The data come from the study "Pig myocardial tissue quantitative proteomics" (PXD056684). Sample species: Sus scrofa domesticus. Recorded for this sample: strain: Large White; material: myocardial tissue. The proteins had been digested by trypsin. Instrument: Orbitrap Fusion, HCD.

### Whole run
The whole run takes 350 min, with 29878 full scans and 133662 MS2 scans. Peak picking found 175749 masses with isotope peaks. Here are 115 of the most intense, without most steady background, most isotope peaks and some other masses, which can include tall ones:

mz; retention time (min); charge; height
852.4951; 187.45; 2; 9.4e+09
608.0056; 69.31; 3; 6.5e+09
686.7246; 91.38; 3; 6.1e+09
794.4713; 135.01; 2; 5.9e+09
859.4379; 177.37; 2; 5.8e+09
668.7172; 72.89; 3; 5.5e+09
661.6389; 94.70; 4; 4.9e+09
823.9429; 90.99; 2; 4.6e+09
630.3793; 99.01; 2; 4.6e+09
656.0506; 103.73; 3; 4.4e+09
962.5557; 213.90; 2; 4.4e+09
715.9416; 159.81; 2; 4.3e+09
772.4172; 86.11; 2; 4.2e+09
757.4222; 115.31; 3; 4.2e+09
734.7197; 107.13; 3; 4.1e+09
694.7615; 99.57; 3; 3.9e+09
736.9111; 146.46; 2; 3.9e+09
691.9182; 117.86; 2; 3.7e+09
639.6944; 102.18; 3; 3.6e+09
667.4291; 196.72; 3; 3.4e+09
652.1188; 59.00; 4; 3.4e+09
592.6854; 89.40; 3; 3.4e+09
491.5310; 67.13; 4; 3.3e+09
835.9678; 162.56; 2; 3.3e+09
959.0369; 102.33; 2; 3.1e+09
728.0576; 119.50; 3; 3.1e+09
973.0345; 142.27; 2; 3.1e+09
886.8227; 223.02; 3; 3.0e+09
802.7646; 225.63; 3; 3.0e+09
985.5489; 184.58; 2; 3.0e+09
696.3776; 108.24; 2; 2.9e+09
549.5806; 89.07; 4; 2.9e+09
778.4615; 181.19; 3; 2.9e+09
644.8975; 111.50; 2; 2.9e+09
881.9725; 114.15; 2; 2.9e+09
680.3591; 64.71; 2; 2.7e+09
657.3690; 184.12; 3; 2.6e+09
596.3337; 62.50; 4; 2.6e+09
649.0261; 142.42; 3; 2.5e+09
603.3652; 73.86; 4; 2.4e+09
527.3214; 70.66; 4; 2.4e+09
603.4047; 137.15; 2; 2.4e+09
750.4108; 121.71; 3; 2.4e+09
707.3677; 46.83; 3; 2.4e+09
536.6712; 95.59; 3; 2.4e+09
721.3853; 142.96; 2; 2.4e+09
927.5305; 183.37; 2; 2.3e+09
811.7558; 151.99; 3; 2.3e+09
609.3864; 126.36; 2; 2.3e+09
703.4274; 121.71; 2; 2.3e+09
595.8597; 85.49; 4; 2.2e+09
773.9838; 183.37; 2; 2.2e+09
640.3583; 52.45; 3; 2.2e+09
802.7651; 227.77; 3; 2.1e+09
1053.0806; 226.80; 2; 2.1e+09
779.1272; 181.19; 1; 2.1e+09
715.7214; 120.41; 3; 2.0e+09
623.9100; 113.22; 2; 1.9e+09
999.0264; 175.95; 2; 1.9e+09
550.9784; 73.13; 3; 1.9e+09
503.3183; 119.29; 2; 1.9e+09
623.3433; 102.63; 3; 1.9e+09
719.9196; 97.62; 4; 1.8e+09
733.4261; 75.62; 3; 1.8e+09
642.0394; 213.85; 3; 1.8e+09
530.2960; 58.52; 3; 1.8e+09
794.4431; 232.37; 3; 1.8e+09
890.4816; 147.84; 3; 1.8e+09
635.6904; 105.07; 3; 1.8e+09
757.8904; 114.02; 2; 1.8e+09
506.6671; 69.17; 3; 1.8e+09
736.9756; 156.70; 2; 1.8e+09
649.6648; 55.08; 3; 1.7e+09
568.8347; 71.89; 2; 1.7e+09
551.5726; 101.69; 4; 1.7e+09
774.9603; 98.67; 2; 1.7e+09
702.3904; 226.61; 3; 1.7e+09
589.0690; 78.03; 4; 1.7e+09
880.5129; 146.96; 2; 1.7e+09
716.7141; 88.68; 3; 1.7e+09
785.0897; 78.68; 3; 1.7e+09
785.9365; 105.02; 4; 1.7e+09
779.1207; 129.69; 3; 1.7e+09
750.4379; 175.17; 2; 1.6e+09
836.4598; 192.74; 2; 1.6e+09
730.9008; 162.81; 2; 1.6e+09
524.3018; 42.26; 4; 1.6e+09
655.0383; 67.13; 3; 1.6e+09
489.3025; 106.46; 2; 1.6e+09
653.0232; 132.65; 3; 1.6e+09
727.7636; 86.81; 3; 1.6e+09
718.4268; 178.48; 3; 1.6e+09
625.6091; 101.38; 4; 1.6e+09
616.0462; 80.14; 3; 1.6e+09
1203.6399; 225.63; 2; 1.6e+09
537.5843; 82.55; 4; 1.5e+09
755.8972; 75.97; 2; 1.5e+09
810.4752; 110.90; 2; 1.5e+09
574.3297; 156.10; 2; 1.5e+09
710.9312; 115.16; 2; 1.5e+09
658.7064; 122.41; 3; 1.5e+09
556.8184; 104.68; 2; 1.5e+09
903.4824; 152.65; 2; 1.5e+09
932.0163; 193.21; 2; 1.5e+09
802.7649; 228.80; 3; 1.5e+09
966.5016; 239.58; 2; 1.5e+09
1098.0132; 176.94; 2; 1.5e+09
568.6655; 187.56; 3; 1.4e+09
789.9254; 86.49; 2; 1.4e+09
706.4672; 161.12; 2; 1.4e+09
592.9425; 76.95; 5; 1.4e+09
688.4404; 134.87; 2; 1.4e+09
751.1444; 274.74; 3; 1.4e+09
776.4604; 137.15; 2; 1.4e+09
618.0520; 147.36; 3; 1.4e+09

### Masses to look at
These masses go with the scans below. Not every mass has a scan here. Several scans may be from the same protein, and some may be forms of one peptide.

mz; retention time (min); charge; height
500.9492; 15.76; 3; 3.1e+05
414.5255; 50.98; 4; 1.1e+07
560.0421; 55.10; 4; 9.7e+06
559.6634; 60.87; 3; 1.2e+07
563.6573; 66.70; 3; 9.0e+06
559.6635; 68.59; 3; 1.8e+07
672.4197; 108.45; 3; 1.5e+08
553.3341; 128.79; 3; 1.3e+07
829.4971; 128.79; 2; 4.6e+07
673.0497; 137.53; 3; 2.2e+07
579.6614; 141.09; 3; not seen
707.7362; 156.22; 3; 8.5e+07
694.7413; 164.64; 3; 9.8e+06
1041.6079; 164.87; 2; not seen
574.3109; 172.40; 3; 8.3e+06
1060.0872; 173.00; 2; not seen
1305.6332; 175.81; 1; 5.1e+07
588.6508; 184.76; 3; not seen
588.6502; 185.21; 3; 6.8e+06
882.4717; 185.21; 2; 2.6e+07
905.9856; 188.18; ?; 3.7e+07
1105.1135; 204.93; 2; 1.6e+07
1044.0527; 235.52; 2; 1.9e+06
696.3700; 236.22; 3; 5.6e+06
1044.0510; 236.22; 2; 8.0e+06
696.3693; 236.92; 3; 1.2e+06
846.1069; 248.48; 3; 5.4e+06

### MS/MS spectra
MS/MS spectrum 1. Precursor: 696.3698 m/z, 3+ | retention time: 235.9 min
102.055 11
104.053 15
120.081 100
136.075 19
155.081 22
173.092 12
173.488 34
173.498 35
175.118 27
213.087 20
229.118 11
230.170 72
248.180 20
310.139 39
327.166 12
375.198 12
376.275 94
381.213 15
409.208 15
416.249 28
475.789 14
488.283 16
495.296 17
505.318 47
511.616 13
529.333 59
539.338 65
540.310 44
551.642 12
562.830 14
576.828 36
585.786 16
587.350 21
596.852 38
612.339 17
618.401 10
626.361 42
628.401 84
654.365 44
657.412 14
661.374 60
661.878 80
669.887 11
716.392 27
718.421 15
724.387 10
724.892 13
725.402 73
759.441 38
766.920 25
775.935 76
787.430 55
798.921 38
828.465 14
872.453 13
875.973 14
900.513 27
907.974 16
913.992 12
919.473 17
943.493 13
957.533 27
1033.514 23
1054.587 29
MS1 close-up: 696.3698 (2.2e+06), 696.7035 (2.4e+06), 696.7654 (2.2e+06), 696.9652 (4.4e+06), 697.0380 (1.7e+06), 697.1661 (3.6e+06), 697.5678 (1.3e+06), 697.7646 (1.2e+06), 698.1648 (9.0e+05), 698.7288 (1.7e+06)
Fragment ions: 175.118 (y1+) | 375.198 (y3+) | 488.283 (y4+) | 587.350 (y5+) | 716.392 (y6+) | 787.430 (y7+) | 900.513 (y8+) | 957.533 (y9+) | 1054.587 (y10+) | 416.249 (b1+) | 529.333 (b2+) | 628.401 (b3+) | 759.441 (b4+) | 919.473 (b5+) | 1033.514 (b6+) | 102.055 (immonium E) | 104.053 (immonium M) | 230.170 (whole tag)
Best hit: [TMT6plex]-WLVMC[Carbamidomethyl]NPGLAEVIAER [firm]
Source protein: Alpha-1,4 glucan phosphorylase (A0A8D0SYG6)

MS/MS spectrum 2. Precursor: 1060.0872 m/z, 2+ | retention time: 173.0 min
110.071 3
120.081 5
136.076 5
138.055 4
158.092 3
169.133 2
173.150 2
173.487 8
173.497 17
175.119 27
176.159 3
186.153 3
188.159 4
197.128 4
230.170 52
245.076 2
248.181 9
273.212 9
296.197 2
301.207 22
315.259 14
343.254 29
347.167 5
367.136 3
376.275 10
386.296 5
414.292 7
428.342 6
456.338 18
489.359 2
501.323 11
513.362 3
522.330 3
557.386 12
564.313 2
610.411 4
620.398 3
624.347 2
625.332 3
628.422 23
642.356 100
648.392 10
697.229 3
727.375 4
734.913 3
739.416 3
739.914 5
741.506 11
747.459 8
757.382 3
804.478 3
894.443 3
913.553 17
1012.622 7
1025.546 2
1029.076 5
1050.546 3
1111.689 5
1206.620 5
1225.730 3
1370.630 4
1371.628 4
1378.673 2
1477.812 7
Fragment ions: 175.119 (y1+) | 347.167 (y3+) | 642.356 (y6+) | 757.382 (y7+) | 894.443 (y8+) | 1206.620 (y11+) | 1378.673 (y13+) | 343.254 (b1+) | 456.338 (b2+) | 557.386 (b3+) | 628.422 (b4+) | 741.506 (b5+) | 913.553 (b7+) | 1012.622 (b8+) | 1111.689 (b9+) | 1225.730 (b10+) | 1477.812 (b12+) | 739.416 (b12++) | 158.092 (y1-NH3+) | 624.347 (y6-H2O+) | 625.332 (y6-NH3+) | 610.411 (b4-H2O+) | 315.259 (a1+) | 428.342 (a2+) | 169.133 (PV-CO internal) | 197.128 (PV internal) | 296.197 (PVV internal) | 367.136 (NHD internal) | 110.071 (immonium H) | 230.170 (whole tag) | 739.914 (b12++ isotope)
Best hit: [TMT6plex]-LITAIGDVVNHDPVVGDR [firm]
Source protein: Alpha-1,4 glucan phosphorylase (A0A8D0SYG6)
Further peaks fit a co-eluting peptide: [TMT6plex]-AISFVGSNQAGEYIFER (2+, m/z 1059.05): 414.292 (b2+) | 501.323 (b3+) | 564.313 (y4+) | 648.392 (b4+) | 727.375 (y5+) | 747.459 (b5+) | 804.478 (b6+) | 1370.630 (y12+)

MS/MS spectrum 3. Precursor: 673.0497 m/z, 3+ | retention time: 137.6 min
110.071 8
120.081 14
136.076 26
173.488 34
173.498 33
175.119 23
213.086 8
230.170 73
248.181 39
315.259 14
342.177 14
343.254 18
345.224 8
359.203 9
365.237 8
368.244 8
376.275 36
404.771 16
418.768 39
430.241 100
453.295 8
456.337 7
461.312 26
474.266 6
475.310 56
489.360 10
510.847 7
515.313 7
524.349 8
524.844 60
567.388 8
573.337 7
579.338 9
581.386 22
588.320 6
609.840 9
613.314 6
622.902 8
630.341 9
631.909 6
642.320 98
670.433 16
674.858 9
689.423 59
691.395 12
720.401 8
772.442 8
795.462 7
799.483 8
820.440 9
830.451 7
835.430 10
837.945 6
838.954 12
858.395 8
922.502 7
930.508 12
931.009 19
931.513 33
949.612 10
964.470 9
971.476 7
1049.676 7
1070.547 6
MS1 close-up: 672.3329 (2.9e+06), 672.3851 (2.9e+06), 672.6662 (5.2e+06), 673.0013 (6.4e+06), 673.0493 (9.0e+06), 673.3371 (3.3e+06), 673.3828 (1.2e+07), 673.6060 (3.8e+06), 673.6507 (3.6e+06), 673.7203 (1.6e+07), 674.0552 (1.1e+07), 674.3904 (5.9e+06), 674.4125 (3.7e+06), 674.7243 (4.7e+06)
Fragment ions: 376.275 (y1+) | 691.395 (y3+) | 820.440 (y4+) | 609.840 (y7++) | 837.945 (y11++) | 343.254 (b1+) | 456.337 (b2+) | 670.433 (b4+) | 799.483 (b5+) | 315.259 (a1+) | 230.170 (whole tag)
Best hit: [TMT6plex]-ILVDEERLEWEK[TMT6plex] [good]
Source protein: Alpha-1,4 glucan phosphorylase (A0A8D0SYG6)

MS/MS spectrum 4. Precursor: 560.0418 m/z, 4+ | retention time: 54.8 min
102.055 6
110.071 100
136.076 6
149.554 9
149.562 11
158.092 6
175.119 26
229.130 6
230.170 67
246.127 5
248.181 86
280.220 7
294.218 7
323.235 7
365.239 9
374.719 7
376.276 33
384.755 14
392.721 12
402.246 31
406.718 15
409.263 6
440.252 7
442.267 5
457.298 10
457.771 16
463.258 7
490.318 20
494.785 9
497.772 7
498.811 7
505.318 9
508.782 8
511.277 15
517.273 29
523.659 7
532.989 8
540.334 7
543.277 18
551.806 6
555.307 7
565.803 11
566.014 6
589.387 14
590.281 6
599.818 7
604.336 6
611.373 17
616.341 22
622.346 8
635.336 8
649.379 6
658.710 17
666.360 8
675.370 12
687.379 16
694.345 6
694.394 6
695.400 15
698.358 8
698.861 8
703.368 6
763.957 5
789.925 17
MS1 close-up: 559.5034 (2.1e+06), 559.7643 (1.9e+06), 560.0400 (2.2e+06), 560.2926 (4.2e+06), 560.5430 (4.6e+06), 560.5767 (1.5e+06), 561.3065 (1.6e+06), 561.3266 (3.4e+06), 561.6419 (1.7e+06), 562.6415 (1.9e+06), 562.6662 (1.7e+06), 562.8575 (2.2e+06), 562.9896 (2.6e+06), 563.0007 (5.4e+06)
Fragment ions: 175.119 (y1+) | 402.246 (y4+) | 517.273 (y5+) | 616.341 (y6+) | 687.379 (y7+) | 457.298 (b2+) | 604.336 (b3+) | 675.370 (b4+) | 406.718 (b5++) | 463.258 (b6++) | 543.277 (b7++) | 599.818 (b8++) | 635.336 (b9++) | 158.092 (y1-NH3+) | 229.130 (y2-NH3+) | 540.334 (b3-CH4SO+) | 611.373 (b4-CH4SO+) | 698.358 (b11-H2O++) | 110.071 (immonium H) | 230.170 (whole tag) | 698.861 (b11-H2O++ isotope)
Best hit: [TMT6plex]-INM[Oxidation]AHLC[Carbamidomethyl]IAGSHAVN[Deamidated]GVAR [firm]
Source protein: Alpha-1,4 glucan phosphorylase (A0A8D0SYG6)

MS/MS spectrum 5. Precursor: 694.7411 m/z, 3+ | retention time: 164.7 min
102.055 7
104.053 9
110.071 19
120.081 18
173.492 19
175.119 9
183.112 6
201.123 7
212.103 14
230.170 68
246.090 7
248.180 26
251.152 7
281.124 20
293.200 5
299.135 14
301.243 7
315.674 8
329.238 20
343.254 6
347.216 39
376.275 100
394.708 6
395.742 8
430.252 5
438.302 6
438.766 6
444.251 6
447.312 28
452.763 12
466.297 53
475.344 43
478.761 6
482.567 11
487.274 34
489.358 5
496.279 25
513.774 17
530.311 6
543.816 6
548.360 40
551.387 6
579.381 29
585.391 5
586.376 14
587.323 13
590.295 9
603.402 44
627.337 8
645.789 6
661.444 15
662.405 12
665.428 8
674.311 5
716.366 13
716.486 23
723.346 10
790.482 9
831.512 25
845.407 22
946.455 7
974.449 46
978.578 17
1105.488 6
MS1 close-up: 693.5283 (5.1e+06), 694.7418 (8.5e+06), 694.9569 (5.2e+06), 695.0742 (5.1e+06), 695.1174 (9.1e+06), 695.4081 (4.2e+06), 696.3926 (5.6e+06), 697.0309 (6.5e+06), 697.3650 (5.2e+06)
Fragment ions: 376.275 (y1+) | 475.344 (y2+) | 603.402 (y3+) | 716.486 (y4+) | 831.512 (y5+) | 978.578 (y6+) | 329.238 (b1+) | 466.297 (b2+) | 579.381 (b3+) | 347.216 (b4++) | 790.482 (b5+) | 395.742 (b5++) | 452.763 (b6++) | 496.279 (b7++) | 585.391 (y3-H2O+) | 586.376 (y3-NH3+) | 444.251 (b6-NH3++) | 487.274 (b7-H2O++) | 543.816 (b8-H2O++) | 301.243 (a1+) | 438.302 (a2+) | 551.387 (a3+) | 183.112 (SL-H2O internal) | 201.123 (SL internal) | 212.103 (NP internal) | 251.152 (HI internal) | 281.124 (PNS-H2O internal) | 299.135 (PNS internal) | 674.311 (PNSLFD internal) | 110.071 (immonium H) | 120.081 (immonium F) | 230.170 (whole tag)
Best hit: [TMT6plex]-VHINPNSLFDIQVK[TMT6plex] [firm]
Source protein: Alpha-1,4 glucan phosphorylase (A0A8D0SYG6)

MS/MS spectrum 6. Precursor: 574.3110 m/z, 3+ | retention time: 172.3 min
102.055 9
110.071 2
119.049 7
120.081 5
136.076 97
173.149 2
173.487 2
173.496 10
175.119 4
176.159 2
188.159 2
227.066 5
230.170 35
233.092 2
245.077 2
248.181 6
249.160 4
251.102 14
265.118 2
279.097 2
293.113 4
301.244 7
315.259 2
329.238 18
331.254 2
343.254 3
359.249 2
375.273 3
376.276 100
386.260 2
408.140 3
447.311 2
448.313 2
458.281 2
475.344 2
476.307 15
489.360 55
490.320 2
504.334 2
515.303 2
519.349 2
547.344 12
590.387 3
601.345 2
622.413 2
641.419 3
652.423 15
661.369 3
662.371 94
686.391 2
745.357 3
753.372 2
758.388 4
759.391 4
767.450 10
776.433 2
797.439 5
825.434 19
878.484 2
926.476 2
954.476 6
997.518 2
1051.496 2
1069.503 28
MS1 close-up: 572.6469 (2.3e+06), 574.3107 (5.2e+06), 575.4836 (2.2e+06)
Fragment ions: 376.276 (y1+) | 489.360 (y2+) | 652.423 (y3+) | 767.450 (y4+) | 329.238 (b1+) | 476.307 (b2+) | 547.344 (b3+) | 662.371 (b4+) | 825.434 (b5+) | 954.476 (b6+) | 1069.503 (b7+) | 359.249 (y1-NH3+) | 878.484 (y5-H2O+) | 1051.496 (b7-H2O+) | 301.244 (a1+) | 448.313 (a2+) | 519.349 (a3+) | 797.439 (a5+) | 926.476 (a6+) | 227.066 (ED-H2O internal) | 245.077 (ED internal) | 251.102 (DY-CO internal) | 265.118 (YE-CO internal) | 279.097 (DY internal) | 293.113 (YE internal) | 408.140 (DYE internal) | 102.055 (immonium E) | 120.081 (immonium F) | 136.076 (immonium Y) | 230.170 (whole tag)
Best hit: [TMT6plex]-VFADYEDYIK[TMT6plex] [firm]
Source protein: Alpha-1,4 glucan phosphorylase (A0A8D0SYG6)

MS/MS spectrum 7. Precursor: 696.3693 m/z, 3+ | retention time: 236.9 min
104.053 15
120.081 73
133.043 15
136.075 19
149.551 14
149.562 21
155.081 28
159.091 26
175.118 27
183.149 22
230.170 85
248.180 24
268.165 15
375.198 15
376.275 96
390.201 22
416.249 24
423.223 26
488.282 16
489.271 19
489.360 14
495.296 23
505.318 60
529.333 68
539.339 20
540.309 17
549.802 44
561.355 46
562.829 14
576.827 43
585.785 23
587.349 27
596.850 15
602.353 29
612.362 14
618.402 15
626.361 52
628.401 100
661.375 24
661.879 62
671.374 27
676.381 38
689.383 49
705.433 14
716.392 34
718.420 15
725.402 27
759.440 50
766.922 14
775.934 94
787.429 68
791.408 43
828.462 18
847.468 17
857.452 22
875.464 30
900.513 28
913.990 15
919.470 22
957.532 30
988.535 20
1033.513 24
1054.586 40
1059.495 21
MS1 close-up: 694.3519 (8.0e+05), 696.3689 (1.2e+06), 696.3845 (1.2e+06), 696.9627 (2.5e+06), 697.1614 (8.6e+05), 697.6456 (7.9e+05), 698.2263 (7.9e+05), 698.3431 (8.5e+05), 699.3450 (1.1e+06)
Same precursor as scan 1. Shared peaks include that scan's y3+, y4+, y5+, y6+, y7+, y8+, y9+ and y10+.
Fragment ions: 175.118 (y1+) | 375.198 (y3+) | 488.282 (y4+) | 587.349 (y5+) | 716.392 (y6+) | 787.429 (y7+) | 900.513 (y8+) | 957.532 (y9+) | 1054.586 (y10+) | 416.249 (b1+) | 529.333 (b2+) | 628.401 (b3+) | 759.440 (b4+) | 919.470 (b5+) | 1033.513 (b6+) | 268.165 (PGL internal) | 104.053 (immonium M) | 133.043 (immonium C(cam)) | 159.091 (immonium W) | 230.170 (whole tag)
Best hit: [TMT6plex]-WLVMC[Carbamidomethyl]NPGLAEVIAER [firm]
Source protein: Alpha-1,4 glucan phosphorylase (A0A8D0SYG6)
Further peaks fit a co-eluting peptide: [TMT6plex]-C[Carbamidomethyl]VLSWLPPLDDGGAK[TMT6plex] (3+, m/z 696.05): 376.275 (y1+) | 489.271 (b2+) | 561.355 (y4+) | 602.353 (b3+) | 676.381 (y5+) | 689.383 (b4+) | 791.408 (y6+) | 875.464 (b5+)

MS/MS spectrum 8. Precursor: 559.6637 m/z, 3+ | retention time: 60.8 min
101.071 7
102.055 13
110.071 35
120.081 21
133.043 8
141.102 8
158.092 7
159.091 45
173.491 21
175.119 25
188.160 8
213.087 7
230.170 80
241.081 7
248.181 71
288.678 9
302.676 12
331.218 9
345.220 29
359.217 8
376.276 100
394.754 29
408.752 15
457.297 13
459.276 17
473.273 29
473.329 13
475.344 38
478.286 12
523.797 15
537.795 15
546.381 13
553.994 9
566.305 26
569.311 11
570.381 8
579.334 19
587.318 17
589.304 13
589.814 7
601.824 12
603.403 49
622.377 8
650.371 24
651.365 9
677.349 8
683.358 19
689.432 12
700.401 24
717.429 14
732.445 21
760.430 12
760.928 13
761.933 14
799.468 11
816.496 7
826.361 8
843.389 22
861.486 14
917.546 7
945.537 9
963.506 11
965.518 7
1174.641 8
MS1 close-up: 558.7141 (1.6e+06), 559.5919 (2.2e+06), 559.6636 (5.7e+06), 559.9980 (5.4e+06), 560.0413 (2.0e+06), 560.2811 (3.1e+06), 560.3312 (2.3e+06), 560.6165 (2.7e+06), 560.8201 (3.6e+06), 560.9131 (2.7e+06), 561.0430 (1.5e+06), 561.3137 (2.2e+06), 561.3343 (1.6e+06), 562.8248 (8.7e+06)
Fragment ions: 376.276 (y1+) | 475.344 (y2+) | 546.381 (y3+) | 603.403 (y4+) | 732.445 (y5+) | 861.486 (y6+) | 302.676 (b3++) | 717.429 (b4+) | 359.217 (b4++) | 816.496 (b5+) | 408.752 (b5++) | 945.537 (b6+) | 473.273 (b6++) | 537.795 (b7++) | 566.305 (b8++) | 601.824 (b9++) | 587.318 (b3-NH3+) | 700.401 (b4-NH3+) | 799.468 (b5-NH3+) | 689.432 (a4+) | 917.546 (a6+) | 102.055 (immonium E) | 230.170 (whole tag)
Best hit: [TMT6plex]-RMSLVEEGAVK[TMT6plex] [firm]
Source protein: Alpha-1,4 glucan phosphorylase (A0A8D0SYG6)

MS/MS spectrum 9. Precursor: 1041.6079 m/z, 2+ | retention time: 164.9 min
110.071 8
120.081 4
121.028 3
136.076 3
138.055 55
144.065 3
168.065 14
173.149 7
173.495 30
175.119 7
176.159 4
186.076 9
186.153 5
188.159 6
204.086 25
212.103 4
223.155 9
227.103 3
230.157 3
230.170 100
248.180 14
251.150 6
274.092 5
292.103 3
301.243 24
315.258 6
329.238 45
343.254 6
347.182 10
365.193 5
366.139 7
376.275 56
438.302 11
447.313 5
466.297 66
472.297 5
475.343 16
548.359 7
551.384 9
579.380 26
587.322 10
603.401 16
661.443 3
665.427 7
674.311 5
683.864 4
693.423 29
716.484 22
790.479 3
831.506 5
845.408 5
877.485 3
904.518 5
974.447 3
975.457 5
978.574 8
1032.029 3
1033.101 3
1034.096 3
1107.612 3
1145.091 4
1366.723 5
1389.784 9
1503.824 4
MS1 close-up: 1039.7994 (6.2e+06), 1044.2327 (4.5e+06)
Same neutral mass as scan 5, at another charge and at about the same time. Shared peaks include scan 5's b3+, b5+, y1+, y2+, y3+, y4+, y5+ and y6+.
Fragment ions: 376.275 (y1+) | 475.343 (y2+) | 603.401 (y3+) | 716.484 (y4+) | 831.506 (y5+) | 978.574 (y6+) | 1389.784 (y10+) | 1503.824 (y11+) | 877.485 (y13++) | 329.238 (b1+) | 466.297 (b2+) | 579.380 (b3+) | 693.423 (b4+) | 790.479 (b5+) | 904.518 (b6+) | 1366.723 (b10+) | 683.864 (b10++) | 301.243 (a1+) | 438.302 (a2+) | 551.384 (a3+) | 665.427 (a4+) | 1033.101 (parent-NH3++) | 212.103 (NP internal) | 223.155 (HI-CO internal) | 251.150 (HI internal) | 365.193 (HIN internal) | 674.311 (PNSLFD internal) | 110.071 (immonium H) | 120.081 (immonium F) | 230.170 (whole tag)
Best hit: [TMT6plex]-VHINPNSLFDIQVK[TMT6plex] [firm]
Source protein: Alpha-1,4 glucan phosphorylase (A0A8D0SYG6)
Further peaks fit a co-eluting peptide: [TMT6plex]-LEDEEEMNAELTAK[TMT6plex] (2+, m/z 1040.53): 447.313 (y2+) | 472.297 (b2+) | 548.359 (y3+) | 587.322 (b3+) | 661.443 (y4+) | 845.408 (b5+) | 974.447 (b6+)

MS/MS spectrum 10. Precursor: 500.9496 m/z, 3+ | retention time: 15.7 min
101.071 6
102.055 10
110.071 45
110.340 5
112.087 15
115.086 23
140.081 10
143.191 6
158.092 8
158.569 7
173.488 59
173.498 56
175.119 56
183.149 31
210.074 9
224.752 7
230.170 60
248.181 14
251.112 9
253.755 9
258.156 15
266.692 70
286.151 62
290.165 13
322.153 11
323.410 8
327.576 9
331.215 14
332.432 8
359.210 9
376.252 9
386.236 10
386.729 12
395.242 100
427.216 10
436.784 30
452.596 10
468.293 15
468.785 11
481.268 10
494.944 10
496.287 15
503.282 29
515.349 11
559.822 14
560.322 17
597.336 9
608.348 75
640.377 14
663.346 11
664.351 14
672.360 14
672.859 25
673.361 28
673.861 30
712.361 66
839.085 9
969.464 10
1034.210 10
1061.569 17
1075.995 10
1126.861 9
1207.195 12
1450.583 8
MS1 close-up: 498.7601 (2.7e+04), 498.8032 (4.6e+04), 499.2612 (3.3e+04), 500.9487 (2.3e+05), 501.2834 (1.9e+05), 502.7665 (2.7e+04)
Fragment ions: 175.119 (y1+) | 266.692 (y2++) | 331.215 (y3++) | 395.242 (y4++) | 503.282 (y6++) | 559.822 (y7++) | 608.348 (y8++) | 286.151 (b2+) | 496.287 (b4+) | 597.336 (b5+) | 712.361 (b6+) | 969.464 (b8+) | 158.092 (y1-NH3+) | 515.349 (y2-NH3+) | 386.236 (y4-H2O++) | 386.729 (y4-NH3++) | 290.165 (b5-H2O++) | 102.055 (a1+) | 258.156 (a2+) | 468.293 (a4+) | 494.944 (parent-H2O+++) | 427.216 (PLTD internal) | 101.071 (immonium Q) | 112.087 (immonium R-NH3) | 230.170 (whole tag) | 560.322 (y7++ isotope)
Best hit: [Acetyl]-SRPLTDQEK[TMT6plex]R [firm]
Source protein: Alpha-1,4 glucan phosphorylase (A0A8D0SYG6)

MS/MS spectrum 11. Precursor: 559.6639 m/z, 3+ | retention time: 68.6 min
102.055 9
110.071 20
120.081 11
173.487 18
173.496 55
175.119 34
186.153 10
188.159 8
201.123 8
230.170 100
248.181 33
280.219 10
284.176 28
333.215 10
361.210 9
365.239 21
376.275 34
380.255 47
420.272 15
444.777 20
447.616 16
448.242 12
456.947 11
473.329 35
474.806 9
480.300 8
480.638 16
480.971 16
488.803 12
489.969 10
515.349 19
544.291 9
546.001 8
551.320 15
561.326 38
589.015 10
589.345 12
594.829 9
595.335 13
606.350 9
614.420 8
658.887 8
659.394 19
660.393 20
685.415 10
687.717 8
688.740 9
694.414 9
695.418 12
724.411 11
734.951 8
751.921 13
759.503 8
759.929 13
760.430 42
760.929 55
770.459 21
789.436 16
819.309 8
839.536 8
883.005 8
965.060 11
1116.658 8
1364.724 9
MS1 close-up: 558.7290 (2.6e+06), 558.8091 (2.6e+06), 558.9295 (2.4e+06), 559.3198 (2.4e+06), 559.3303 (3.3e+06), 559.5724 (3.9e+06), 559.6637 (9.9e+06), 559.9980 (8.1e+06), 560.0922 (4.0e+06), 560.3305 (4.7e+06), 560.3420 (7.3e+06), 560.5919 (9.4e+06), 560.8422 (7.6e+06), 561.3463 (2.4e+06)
Fragment ions: 175.119 (y1+) | 759.503 (y5+) | 380.255 (y5++) | 444.777 (y6++) | 1116.658 (y8+) | 658.887 (y10++) | 361.210 (b1+) | 448.242 (b2+) | 561.326 (b3+) | 660.393 (b4+) | 789.436 (b5+) | 515.349 (y2-NH3+) | 614.420 (y3-NH3+) | 333.215 (a1+) | 102.055 (immonium E) | 230.170 (whole tag)
Best hit: [TMT6plex]-MSLVEEGAVK[TMT6plex]R [firm]
Source protein: Alpha-1,4 glucan phosphorylase (A0A8D0SYG6)

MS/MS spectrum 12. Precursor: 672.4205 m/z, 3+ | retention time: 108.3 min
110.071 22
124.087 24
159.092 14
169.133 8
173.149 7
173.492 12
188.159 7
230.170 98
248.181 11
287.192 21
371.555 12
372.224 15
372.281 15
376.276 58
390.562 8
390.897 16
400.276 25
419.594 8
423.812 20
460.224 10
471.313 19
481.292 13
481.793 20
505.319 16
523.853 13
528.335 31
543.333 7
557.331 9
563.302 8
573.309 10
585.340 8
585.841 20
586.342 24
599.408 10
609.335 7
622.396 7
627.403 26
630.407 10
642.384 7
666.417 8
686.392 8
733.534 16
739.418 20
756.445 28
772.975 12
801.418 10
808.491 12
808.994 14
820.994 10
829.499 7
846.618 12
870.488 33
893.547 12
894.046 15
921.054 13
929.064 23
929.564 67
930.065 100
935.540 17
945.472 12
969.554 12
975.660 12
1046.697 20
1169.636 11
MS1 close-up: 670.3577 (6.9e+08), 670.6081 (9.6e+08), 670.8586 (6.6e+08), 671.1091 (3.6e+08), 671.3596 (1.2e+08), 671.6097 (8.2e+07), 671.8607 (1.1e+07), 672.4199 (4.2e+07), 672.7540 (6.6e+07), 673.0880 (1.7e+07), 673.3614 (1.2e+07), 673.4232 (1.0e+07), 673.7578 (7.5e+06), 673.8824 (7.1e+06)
Fragment ions: 376.276 (y1+) | 733.534 (y2+) | 846.618 (y3+) | 423.812 (y3++) | 975.660 (y4+) | 1046.697 (y5+) | 523.853 (y5++) | 630.407 (y7++) | 772.975 (y10++) | 808.491 (y11++) | 287.192 (b1+) | 400.276 (b2+) | 471.313 (b3+) | 528.335 (b4+) | 627.403 (b5+) | 756.445 (b6+) | 870.488 (b7+) | 969.554 (b8+) | 1169.636 (b10+) | 372.281 (a2+) | 599.408 (a5+) | 666.417 (parent-H2O+++) | 230.170 (whole tag) | 808.994 (y11++ isotope)
Best hit: [TMT6plex]-GLAGVENVAELK[TMT6plex]K[TMT6plex] [firm]
Source protein: Alpha-1,4 glucan phosphorylase (A0A8D0SYG6)

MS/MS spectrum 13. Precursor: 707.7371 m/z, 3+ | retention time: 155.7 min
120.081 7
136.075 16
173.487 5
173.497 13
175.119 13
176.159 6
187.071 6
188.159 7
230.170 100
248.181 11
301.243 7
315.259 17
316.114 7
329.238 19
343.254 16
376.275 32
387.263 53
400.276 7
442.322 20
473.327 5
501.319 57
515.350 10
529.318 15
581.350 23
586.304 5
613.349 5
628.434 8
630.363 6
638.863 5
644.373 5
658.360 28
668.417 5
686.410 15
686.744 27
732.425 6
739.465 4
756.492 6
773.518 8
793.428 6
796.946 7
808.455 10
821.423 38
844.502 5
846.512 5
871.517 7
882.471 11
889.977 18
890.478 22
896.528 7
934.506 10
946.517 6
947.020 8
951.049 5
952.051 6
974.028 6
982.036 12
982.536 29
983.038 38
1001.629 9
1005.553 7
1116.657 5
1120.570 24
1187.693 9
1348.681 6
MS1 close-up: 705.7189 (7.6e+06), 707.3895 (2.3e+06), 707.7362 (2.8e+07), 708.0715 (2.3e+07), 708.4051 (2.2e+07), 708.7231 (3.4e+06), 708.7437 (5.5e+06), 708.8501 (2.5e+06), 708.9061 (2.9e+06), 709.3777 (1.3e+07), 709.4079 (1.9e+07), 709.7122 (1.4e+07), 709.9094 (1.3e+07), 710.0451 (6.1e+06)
Fragment ions: 376.275 (y1+) | 773.518 (y4+) | 387.263 (y4++) | 1001.629 (y6+) | 501.319 (y6++) | 1116.657 (y7+) | 1187.693 (y8+) | 732.425 (y10++) | 796.946 (y11++) | 889.977 (y13++) | 343.254 (b1+) | 400.276 (b2+) | 529.318 (b3+) | 658.360 (b4+) | 821.423 (b5+) | 934.506 (b6+) | 1005.553 (b7+) | 1120.570 (b8+) | 1348.681 (b10+) | 515.350 (y2-NH3+) | 628.434 (y3-NH3+) | 756.492 (y4-NH3+) | 871.517 (y5-NH3+) | 315.259 (a1+) | 630.363 (a4+) | 793.428 (a5+) | 187.071 (GE internal) | 316.114 (GEE internal) | 136.075 (immonium Y) | 230.170 (whole tag) | 890.478 (y13++ isotope)
Best hit: [TMT6plex]-IGEEYIADLDQLRK[TMT6plex] [firm]
Source protein: Alpha-1,4 glucan phosphorylase (A0A8D0SYG6)

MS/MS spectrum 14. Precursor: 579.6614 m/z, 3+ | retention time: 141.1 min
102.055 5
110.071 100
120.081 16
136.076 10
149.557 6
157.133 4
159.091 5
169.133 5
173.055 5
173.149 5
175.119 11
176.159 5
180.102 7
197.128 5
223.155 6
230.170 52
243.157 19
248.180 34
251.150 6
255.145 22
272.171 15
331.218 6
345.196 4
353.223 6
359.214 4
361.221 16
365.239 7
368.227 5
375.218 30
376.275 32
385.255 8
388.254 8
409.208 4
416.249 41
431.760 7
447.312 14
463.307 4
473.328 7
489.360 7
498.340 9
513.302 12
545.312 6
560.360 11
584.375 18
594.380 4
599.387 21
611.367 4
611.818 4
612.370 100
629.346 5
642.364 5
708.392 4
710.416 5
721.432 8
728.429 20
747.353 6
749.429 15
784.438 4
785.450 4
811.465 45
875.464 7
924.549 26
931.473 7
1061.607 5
Fragment ions: 175.119 (y1+) | 272.171 (y2+) | 385.255 (y3+) | 498.340 (y4+) | 599.387 (y5+) | 728.429 (y6+) | 875.464 (y7+) | 416.249 (b1+) | 513.302 (b2+) | 612.370 (b3+) | 749.429 (b4+) | 375.218 (b4++) | 431.760 (b5++) | 255.145 (y2-NH3+) | 368.227 (y3-NH3+) | 710.416 (y6-H2O+) | 811.465 (y7-CH4SO+) | 924.549 (y8-CH4SO+) | 1061.607 (y9-CH4SO+) | 388.254 (a1+) | 584.375 (a3+) | 721.432 (a4+) | 169.133 (PV-CO internal) | 197.128 (PV internal) | 223.155 (HL-CO internal) | 251.150 (HL internal) | 102.055 (immonium E) | 110.071 (immonium H) | 159.091 (immonium W) | 230.170 (whole tag)
Best hit: [TMT6plex]-WPVHLM[Oxidation]ETLLPR [firm]
Source protein: Alpha-1,4 glucan phosphorylase (A0A8D0SYG6)

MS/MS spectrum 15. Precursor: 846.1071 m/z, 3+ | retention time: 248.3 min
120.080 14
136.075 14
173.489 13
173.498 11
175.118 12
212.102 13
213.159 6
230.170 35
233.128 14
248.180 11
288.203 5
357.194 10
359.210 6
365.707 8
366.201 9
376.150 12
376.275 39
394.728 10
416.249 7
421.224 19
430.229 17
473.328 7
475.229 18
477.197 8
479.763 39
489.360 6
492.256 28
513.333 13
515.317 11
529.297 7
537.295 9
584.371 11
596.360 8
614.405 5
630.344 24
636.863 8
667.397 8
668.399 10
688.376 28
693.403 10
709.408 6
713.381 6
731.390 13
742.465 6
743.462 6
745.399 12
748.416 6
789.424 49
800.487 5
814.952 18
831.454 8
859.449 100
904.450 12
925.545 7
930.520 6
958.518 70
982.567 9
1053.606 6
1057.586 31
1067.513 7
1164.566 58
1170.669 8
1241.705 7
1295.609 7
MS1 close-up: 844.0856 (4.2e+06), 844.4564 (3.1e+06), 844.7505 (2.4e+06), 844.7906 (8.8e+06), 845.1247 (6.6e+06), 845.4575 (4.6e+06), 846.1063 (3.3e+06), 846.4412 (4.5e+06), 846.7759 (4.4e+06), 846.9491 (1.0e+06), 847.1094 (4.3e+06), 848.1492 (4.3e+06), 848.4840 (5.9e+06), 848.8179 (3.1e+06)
Fragment ions: 175.118 (y1+) | 492.256 (y4+) | 688.376 (y6+) | 789.424 (y7+) | 904.450 (y8+) | 1067.513 (y9+) | 1164.566 (y10+) | 1295.609 (y11+) | 416.249 (b1+) | 515.317 (b2+) | 630.344 (b3+) | 731.390 (b4+) | 859.449 (b5+) | 958.518 (b6+) | 1057.586 (b7+) | 1170.669 (b8+) | 1241.705 (b9+) | 475.229 (y4-NH3+) | 713.381 (b4-H2O+) | 831.454 (a5+) | 930.520 (a6+) | 213.159 (VL internal) | 376.150 (PYD internal) | 477.197 (PYDT internal) | 136.075 (immonium Y) | 230.170 (whole tag)
Best hit: [TMT6plex]-WVDTQVVLAMPYDTPVPGYR [firm]
Source protein: Alpha-1,4 glucan phosphorylase (A0A8D0SYG6)

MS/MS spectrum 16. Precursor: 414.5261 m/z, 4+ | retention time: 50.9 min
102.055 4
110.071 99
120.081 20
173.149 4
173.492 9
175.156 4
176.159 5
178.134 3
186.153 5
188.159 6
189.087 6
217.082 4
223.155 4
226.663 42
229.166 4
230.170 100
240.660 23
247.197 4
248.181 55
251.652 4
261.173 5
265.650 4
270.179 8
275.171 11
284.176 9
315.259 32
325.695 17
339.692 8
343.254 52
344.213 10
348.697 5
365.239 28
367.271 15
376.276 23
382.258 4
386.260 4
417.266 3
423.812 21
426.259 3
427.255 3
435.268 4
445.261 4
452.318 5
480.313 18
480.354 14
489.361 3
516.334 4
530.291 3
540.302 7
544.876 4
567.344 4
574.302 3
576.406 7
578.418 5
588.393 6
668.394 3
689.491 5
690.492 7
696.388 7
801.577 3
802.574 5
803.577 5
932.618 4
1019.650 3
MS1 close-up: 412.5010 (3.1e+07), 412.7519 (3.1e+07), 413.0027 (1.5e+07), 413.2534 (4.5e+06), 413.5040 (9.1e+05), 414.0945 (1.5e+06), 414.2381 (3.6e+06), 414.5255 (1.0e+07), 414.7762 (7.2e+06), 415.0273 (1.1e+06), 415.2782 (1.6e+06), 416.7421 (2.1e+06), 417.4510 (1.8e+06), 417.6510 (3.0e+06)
Fragment ions: 376.276 (y1+) | 367.271 (y2++) | 423.812 (y3++) | 480.354 (y4++) | 544.876 (y5++) | 588.393 (y6++) | 343.254 (b1+) | 480.313 (b2+) | 240.660 (b2++) | 567.344 (b3+) | 284.176 (b3++) | 696.388 (b4+) | 348.697 (b4++) | 275.171 (b3-H2O++) | 339.692 (b4-H2O++) | 315.259 (a1+) | 452.318 (a2+) | 668.394 (a4+) | 189.087 (SE-CO internal) | 217.082 (SE internal) | 102.055 (immonium E) | 110.071 (immonium H) | 230.170 (whole tag)
Best hit: [TMT6plex]-IHSEILK[TMT6plex]K[TMT6plex] [firm]
Source protein: Alpha-1,4 glucan phosphorylase (A0A8D0SYG6)

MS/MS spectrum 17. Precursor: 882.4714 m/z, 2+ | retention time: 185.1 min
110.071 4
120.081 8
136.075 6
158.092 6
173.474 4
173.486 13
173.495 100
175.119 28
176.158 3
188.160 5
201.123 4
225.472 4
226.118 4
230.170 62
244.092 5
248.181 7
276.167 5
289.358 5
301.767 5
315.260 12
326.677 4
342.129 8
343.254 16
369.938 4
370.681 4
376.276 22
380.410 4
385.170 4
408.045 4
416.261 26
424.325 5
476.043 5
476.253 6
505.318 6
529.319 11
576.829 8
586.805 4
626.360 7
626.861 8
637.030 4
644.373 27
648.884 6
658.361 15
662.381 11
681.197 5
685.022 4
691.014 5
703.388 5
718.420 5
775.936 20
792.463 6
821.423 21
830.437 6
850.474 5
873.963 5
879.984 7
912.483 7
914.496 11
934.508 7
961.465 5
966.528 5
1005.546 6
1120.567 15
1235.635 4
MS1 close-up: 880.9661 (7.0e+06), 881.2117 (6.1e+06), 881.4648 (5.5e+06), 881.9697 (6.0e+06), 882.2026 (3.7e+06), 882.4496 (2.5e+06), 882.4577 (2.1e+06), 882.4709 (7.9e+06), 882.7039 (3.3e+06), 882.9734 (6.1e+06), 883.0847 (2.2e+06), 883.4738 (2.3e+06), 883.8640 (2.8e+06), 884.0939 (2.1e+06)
Against scan 13, the neutral mass is about 357.26 Da lighter. Recurring here: scan 13's b1+, b3+, b4+, b5+, b6+, b7+ and b8+. Shifted by that mass: scan 13's y4+ to 416.261 (y3+ here), y6+ to 644.373 (y5+ here), y8+ to 830.437 (y7+ here).
Fragment ions: 175.119 (y1+) | 416.261 (y3+) | 644.373 (y5+) | 830.437 (y7+) | 1235.635 (y10+) | 343.254 (b1+) | 529.319 (b3+) | 658.361 (b4+) | 821.423 (b5+) | 934.508 (b6+) | 1005.546 (b7+) | 1120.567 (b8+) | 158.092 (y1-NH3+) | 626.360 (y5-H2O+) | 315.260 (a1+) | 873.963 (parent-NH3++) | 136.075 (immonium Y) | 230.170 (whole tag)
Best hit: [TMT6plex]-IGEEYIADLDQLR [firm]
Source protein: Alpha-1,4 glucan phosphorylase (A0A8D0SYG6)

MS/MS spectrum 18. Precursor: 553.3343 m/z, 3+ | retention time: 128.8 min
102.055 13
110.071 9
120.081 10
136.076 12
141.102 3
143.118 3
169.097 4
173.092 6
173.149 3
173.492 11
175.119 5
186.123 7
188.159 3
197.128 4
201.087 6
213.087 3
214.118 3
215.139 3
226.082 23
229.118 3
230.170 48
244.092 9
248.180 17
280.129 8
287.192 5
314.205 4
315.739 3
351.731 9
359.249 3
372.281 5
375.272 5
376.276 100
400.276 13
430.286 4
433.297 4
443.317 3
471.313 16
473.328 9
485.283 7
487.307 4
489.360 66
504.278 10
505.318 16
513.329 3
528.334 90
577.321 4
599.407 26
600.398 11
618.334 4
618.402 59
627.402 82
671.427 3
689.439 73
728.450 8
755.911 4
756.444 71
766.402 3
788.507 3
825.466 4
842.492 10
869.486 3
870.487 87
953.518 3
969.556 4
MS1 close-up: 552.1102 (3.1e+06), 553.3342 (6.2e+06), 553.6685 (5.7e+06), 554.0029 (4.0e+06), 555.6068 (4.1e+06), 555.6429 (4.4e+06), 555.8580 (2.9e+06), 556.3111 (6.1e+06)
Relative to scan 12, the neutral mass is about 357.26 Da lighter. Recurring here: that scan's b2+, b3+, b4+, b5+, b6+, b7+, b8+ and y1+. Shifted by that mass: that scan's y3+ to 489.360 (y2+ here), y4+ to 618.402 (y3+ here), y5+ to 689.439 (y4+ here).
Fragment ions: 376.276 (y1+) | 489.360 (y2+) | 618.402 (y3+) | 689.439 (y4+) | 788.507 (y5+) | 287.192 (b1+) | 400.276 (b2+) | 471.313 (b3+) | 528.334 (b4+) | 627.402 (b5+) | 756.444 (b6+) | 870.487 (b7+) | 969.556 (b8+) | 359.249 (y1-NH3+) | 671.427 (y4-H2O+) | 372.281 (a2+) | 443.317 (a3+) | 599.407 (a5+) | 728.450 (a6+) | 842.492 (a7+) | 173.092 (AE-CO internal) | 186.123 (NV-CO internal) | 201.087 (AE internal) | 214.118 (NV internal) | 226.082 (EN-H2O internal) | 229.118 (VE internal) | 244.092 (EN internal) | 102.055 (immonium E) | 230.170 (whole tag)
Best hit: [TMT6plex]-GLAGVENVAELK[TMT6plex] [firm]
Source protein: Alpha-1,4 glucan phosphorylase (A0A8D0SYG6)

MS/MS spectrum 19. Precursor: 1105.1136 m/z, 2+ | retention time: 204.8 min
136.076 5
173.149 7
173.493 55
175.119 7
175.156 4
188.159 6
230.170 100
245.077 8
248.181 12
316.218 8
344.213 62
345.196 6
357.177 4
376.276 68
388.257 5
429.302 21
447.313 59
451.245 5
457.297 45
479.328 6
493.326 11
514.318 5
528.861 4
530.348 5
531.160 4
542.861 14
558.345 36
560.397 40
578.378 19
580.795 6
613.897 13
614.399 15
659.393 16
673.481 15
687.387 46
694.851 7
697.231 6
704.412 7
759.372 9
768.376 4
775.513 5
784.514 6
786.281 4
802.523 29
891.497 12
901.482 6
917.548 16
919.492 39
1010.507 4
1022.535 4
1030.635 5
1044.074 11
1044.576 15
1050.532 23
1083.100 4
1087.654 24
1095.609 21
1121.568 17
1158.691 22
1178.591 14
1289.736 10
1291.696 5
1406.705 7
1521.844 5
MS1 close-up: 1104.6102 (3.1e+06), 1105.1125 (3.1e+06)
Fragment ions: none made
Best hit: unknown

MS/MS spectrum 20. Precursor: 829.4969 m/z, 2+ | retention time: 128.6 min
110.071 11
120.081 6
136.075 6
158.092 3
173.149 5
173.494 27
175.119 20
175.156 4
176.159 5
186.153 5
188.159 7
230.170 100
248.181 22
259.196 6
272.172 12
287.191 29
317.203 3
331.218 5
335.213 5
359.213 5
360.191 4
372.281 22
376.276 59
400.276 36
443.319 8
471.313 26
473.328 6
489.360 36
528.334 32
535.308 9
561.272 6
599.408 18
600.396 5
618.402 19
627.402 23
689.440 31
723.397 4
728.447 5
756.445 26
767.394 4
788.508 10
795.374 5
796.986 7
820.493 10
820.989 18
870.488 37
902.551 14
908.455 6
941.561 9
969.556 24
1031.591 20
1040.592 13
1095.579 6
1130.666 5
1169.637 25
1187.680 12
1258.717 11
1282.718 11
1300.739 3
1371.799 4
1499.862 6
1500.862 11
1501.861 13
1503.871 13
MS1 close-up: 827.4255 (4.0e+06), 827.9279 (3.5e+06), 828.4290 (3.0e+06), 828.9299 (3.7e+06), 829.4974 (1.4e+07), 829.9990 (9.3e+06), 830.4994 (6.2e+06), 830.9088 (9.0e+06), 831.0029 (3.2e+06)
Same neutral mass as scan 18, at another charge and at about the same time. The peaks in common include that scan's b6+, b7+, b8+, y1+, y2+, y3+, y4+ and y5+.
Fragment ions: 376.276 (y1+) | 489.360 (y2+) | 618.402 (y3+) | 689.440 (y4+) | 788.508 (y5+) | 902.551 (y6+) | 1031.591 (y7+) | 1130.666 (y8+) | 1187.680 (y9+) | 1258.717 (y10+) | 1371.799 (y11+) | 287.191 (b1+) | 400.276 (b2+) | 471.313 (b3+) | 528.334 (b4+) | 627.402 (b5+) | 756.445 (b6+) | 870.488 (b7+) | 969.556 (b8+) | 1040.592 (b9+) | 1169.637 (b10+) | 1282.718 (b11+) | 600.396 (y3-H2O+) | 259.196 (a1+) | 372.281 (a2+) | 443.319 (a3+) | 599.408 (a5+) | 728.447 (a6+) | 941.561 (a8+) | 820.493 (parent-H2O++) | 820.989 (parent-NH3++) | 230.170 (whole tag)
Best hit: [TMT6plex]-GLAGVENVAELK[TMT6plex] [firm]
Source protein: Alpha-1,4 glucan phosphorylase (A0A8D0SYG6)
Further peaks fit a co-eluting peptide: [TMT6plex]-SEDYALPVYVDR (2+, m/z 828.43): 175.119 (y1+) | 561.272 (b3+) | 795.374 (b5+) | 908.455 (b6+) | 1095.579 (y9+)

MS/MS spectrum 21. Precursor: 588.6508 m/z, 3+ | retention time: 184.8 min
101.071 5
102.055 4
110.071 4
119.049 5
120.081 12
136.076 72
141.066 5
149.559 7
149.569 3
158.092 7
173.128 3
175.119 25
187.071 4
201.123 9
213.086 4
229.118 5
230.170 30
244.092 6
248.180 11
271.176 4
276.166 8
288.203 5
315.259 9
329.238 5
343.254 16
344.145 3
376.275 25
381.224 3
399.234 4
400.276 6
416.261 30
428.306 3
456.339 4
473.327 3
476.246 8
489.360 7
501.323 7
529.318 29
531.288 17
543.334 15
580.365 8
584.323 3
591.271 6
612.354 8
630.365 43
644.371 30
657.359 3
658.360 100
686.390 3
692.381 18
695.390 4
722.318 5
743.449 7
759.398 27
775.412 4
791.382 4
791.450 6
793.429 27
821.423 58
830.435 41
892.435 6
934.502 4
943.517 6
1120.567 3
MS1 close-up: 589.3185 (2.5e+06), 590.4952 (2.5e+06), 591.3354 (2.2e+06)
Same neutral mass as scan 17, at another charge and at about the same time. Shared peaks include that scan's b4+, b5+, b6+, b8+, y1+, y3+, y5+ and y7+.
Fragment ions: 175.119 (y1+) | 288.203 (y2+) | 416.261 (y3+) | 531.288 (y4+) | 644.371 (y5+) | 759.398 (y6+) | 830.435 (y7+) | 943.517 (y8+) | 343.254 (b1+) | 400.276 (b2+) | 529.318 (b3+) | 658.360 (b4+) | 821.423 (b5+) | 934.502 (b6+) | 1120.567 (b8+) | 158.092 (y1-NH3+) | 271.176 (y2-NH3+) | 399.234 (y3-NH3+) | 315.259 (a1+) | 501.323 (a3+) | 793.429 (a5+) | 187.071 (GE internal) | 201.123 (DL-CO internal) | 229.118 (DL internal) | 244.092 (DQ internal) | 344.145 (DLD internal) | 101.071 (immonium Q) | 102.055 (immonium E) | 136.076 (immonium Y) | 230.170 (whole tag)
Best hit: [TMT6plex]-IGEEYIADLDQLR [firm]
Source protein: Alpha-1,4 glucan phosphorylase (A0A8D0SYG6)
Further peaks fit a co-eluting peptide: [TMT6plex]-VVDSLQTSLDAETR (3+, m/z 588.32): 276.166 (y2+) | 428.306 (b2+) | 476.246 (y4+) | 543.334 (b3+) | 591.271 (y5+) | 630.365 (b4+) | 743.449 (b5+) | 892.435 (y8+)

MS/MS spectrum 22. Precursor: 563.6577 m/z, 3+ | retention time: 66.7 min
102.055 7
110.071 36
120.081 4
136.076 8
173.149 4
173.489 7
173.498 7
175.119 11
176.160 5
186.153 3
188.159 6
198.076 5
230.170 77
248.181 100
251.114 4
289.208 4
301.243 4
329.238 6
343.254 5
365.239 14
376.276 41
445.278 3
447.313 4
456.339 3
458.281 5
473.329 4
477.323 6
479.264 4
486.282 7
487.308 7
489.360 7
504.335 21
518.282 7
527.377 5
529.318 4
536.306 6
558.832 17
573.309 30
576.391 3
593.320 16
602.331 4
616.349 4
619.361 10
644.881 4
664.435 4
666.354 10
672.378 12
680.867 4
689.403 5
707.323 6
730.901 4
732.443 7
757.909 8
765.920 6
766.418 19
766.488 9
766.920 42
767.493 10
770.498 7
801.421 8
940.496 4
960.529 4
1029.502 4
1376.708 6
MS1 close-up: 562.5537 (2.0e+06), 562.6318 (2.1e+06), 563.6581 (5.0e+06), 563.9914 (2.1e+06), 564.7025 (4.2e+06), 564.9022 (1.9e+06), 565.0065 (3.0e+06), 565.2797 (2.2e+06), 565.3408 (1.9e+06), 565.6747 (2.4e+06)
Fragment ions: 376.276 (y1+) | 504.335 (y2+) | 619.361 (y3+) | 732.443 (y4+) | 558.832 (y7++) | 616.349 (y8++) | 680.867 (y9++) | 329.238 (b1+) | 458.281 (b2+) | 573.309 (b3+) | 672.378 (b4+) | 801.421 (b5+) | 479.264 (b6++) | 593.320 (b8++) | 487.308 (y2-NH3+) | 602.331 (y3-NH3+) | 940.496 (b6-NH3+) | 301.243 (a1+) | 102.055 (immonium E) | 230.170 (whole tag)
Best hit: [TMT6plex]-VEDVERLDQK[TMT6plex] [firm]
Source protein: Alpha-1,4 glucan phosphorylase (A0A8D0SYG6)
Further peaks fit a co-eluting peptide: [TMT6plex]-LLAHVRPPVTK[TMT6plex] (3+, m/z 563.70): 456.339 (b2+) | 477.323 (y2+) | 527.377 (b3+) | 576.391 (y3+) | 664.435 (b4+) | 770.498 (y5+)

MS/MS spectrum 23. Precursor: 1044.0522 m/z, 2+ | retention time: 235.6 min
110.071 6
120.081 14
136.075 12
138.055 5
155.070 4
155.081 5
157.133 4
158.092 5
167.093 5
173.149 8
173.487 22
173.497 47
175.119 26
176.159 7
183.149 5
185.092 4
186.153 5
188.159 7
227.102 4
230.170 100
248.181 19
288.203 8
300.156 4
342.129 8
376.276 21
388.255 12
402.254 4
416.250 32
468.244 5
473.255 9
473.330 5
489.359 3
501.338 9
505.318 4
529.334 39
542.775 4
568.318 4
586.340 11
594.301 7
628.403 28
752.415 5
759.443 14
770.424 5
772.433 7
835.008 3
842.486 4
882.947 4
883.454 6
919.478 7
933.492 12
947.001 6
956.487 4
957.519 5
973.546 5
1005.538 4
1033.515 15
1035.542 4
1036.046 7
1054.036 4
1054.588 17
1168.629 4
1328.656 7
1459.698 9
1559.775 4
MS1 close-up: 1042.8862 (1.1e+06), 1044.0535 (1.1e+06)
The same neutral mass as scan 1, in a different charge state and at about the same time. Recurring here: scan 1's b1+, b2+, b3+, b4+, b5+, b6+, y1+ and y10+.
Fragment ions: 175.119 (y1+) | 1054.588 (y10+) | 1168.629 (y11+) | 1328.656 (y12+) | 1459.698 (y13+) | 416.250 (b1+) | 529.334 (b2+) | 628.403 (b3+) | 759.443 (b4+) | 919.478 (b5+) | 1033.515 (b6+) | 158.092 (y1-NH3+) | 388.255 (a1+) | 501.338 (a2+) | 1035.542 (parent-NH3++) | 300.156 (AEV internal) | 468.244 (PGLAE internal) | 230.170 (whole tag) | 1036.046 (parent-NH3++ isotope)
Best hit: [TMT6plex]-WLVMC[Carbamidomethyl]NPGLAEVIAER [firm]
Source protein: Alpha-1,4 glucan phosphorylase (A0A8D0SYG6)

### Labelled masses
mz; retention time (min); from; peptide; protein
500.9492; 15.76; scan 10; [Acetyl]-SRPLTDQEK[TMT6plex]R; Alpha-1,4 glucan phosphorylase (A0A8D0SYG6)
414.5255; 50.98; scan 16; [TMT6plex]-IHSEILK[TMT6plex]K[TMT6plex]; Alpha-1,4 glucan phosphorylase (A0A8D0SYG6)
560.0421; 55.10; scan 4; [TMT6plex]-INM[Oxidation]AHLC[Carbamidomethyl]IAGSHAVN[Deamidated]GVAR; Alpha-1,4 glucan phosphorylase (A0A8D0SYG6)
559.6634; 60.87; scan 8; [TMT6plex]-RMSLVEEGAVK[TMT6plex]; Alpha-1,4 glucan phosphorylase (A0A8D0SYG6)
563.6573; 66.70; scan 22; [TMT6plex]-VEDVERLDQK[TMT6plex]; Alpha-1,4 glucan phosphorylase (A0A8D0SYG6)
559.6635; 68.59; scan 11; [TMT6plex]-MSLVEEGAVK[TMT6plex]R; Alpha-1,4 glucan phosphorylase (A0A8D0SYG6)
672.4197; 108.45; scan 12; [TMT6plex]-GLAGVENVAELK[TMT6plex]K[TMT6plex]; Alpha-1,4 glucan phosphorylase (A0A8D0SYG6)
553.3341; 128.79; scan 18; [TMT6plex]-GLAGVENVAELK[TMT6plex]; Alpha-1,4 glucan phosphorylase (A0A8D0SYG6)
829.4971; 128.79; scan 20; [TMT6plex]-GLAGVENVAELK[TMT6plex]; Alpha-1,4 glucan phosphorylase (A0A8D0SYG6)
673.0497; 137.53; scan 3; [TMT6plex]-ILVDEERLEWEK[TMT6plex]; Alpha-1,4 glucan phosphorylase (A0A8D0SYG6)
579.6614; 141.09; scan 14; [TMT6plex]-WPVHLM[Oxidation]ETLLPR; Alpha-1,4 glucan phosphorylase (A0A8D0SYG6)
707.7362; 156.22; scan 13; [TMT6plex]-IGEEYIADLDQLRK[TMT6plex]; Alpha-1,4 glucan phosphorylase (A0A8D0SYG6)
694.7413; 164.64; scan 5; [TMT6plex]-VHINPNSLFDIQVK[TMT6plex]; Alpha-1,4 glucan phosphorylase (A0A8D0SYG6)
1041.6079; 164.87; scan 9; [TMT6plex]-VHINPNSLFDIQVK[TMT6plex]; Alpha-1,4 glucan phosphorylase (A0A8D0SYG6)
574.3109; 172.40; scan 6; [TMT6plex]-VFADYEDYIK[TMT6plex]; Alpha-1,4 glucan phosphorylase (A0A8D0SYG6)
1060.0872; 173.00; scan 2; [TMT6plex]-LITAIGDVVNHDPVVGDR; Alpha-1,4 glucan phosphorylase (A0A8D0SYG6)
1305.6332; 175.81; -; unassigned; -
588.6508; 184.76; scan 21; [TMT6plex]-IGEEYIADLDQLR; Alpha-1,4 glucan phosphorylase (A0A8D0SYG6)
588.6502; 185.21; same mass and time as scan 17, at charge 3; [TMT6plex]-IGEEYIADLDQLR; Alpha-1,4 glucan phosphorylase (A0A8D0SYG6)
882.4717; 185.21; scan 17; [TMT6plex]-IGEEYIADLDQLR; Alpha-1,4 glucan phosphorylase (A0A8D0SYG6)
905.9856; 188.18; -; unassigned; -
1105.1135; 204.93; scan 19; unassigned; -
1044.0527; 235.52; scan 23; [TMT6plex]-WLVMC[Carbamidomethyl]NPGLAEVIAER; Alpha-1,4 glucan phosphorylase (A0A8D0SYG6)
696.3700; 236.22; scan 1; [TMT6plex]-WLVMC[Carbamidomethyl]NPGLAEVIAER; Alpha-1,4 glucan phosphorylase (A0A8D0SYG6)
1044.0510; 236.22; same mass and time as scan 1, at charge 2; [TMT6plex]-WLVMC[Carbamidomethyl]NPGLAEVIAER; Alpha-1,4 glucan phosphorylase (A0A8D0SYG6)
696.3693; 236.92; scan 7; [TMT6plex]-WLVMC[Carbamidomethyl]NPGLAEVIAER; Alpha-1,4 glucan phosphorylase (A0A8D0SYG6)
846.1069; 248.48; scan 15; [TMT6plex]-WVDTQVVLAMPYDTPVPGYR; Alpha-1,4 glucan phosphorylase (A0A8D0SYG6)

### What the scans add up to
- Scans 1, 2, 3, 4, 5, 6, 7, 8, 9, 10, 11, 12, 13, 14, 15, 16, 17, 18, 20, 21, 22 and 23: 17 peptides of Alpha-1,4 glucan phosphorylase (A0A8D0SYG6). These scans cover residues 8-17, 24-36, 222-241, 359-370, 394-405, 434-472, 498-527, 562-575, 629-646, 722-731 and 780-789 of its 848 residues.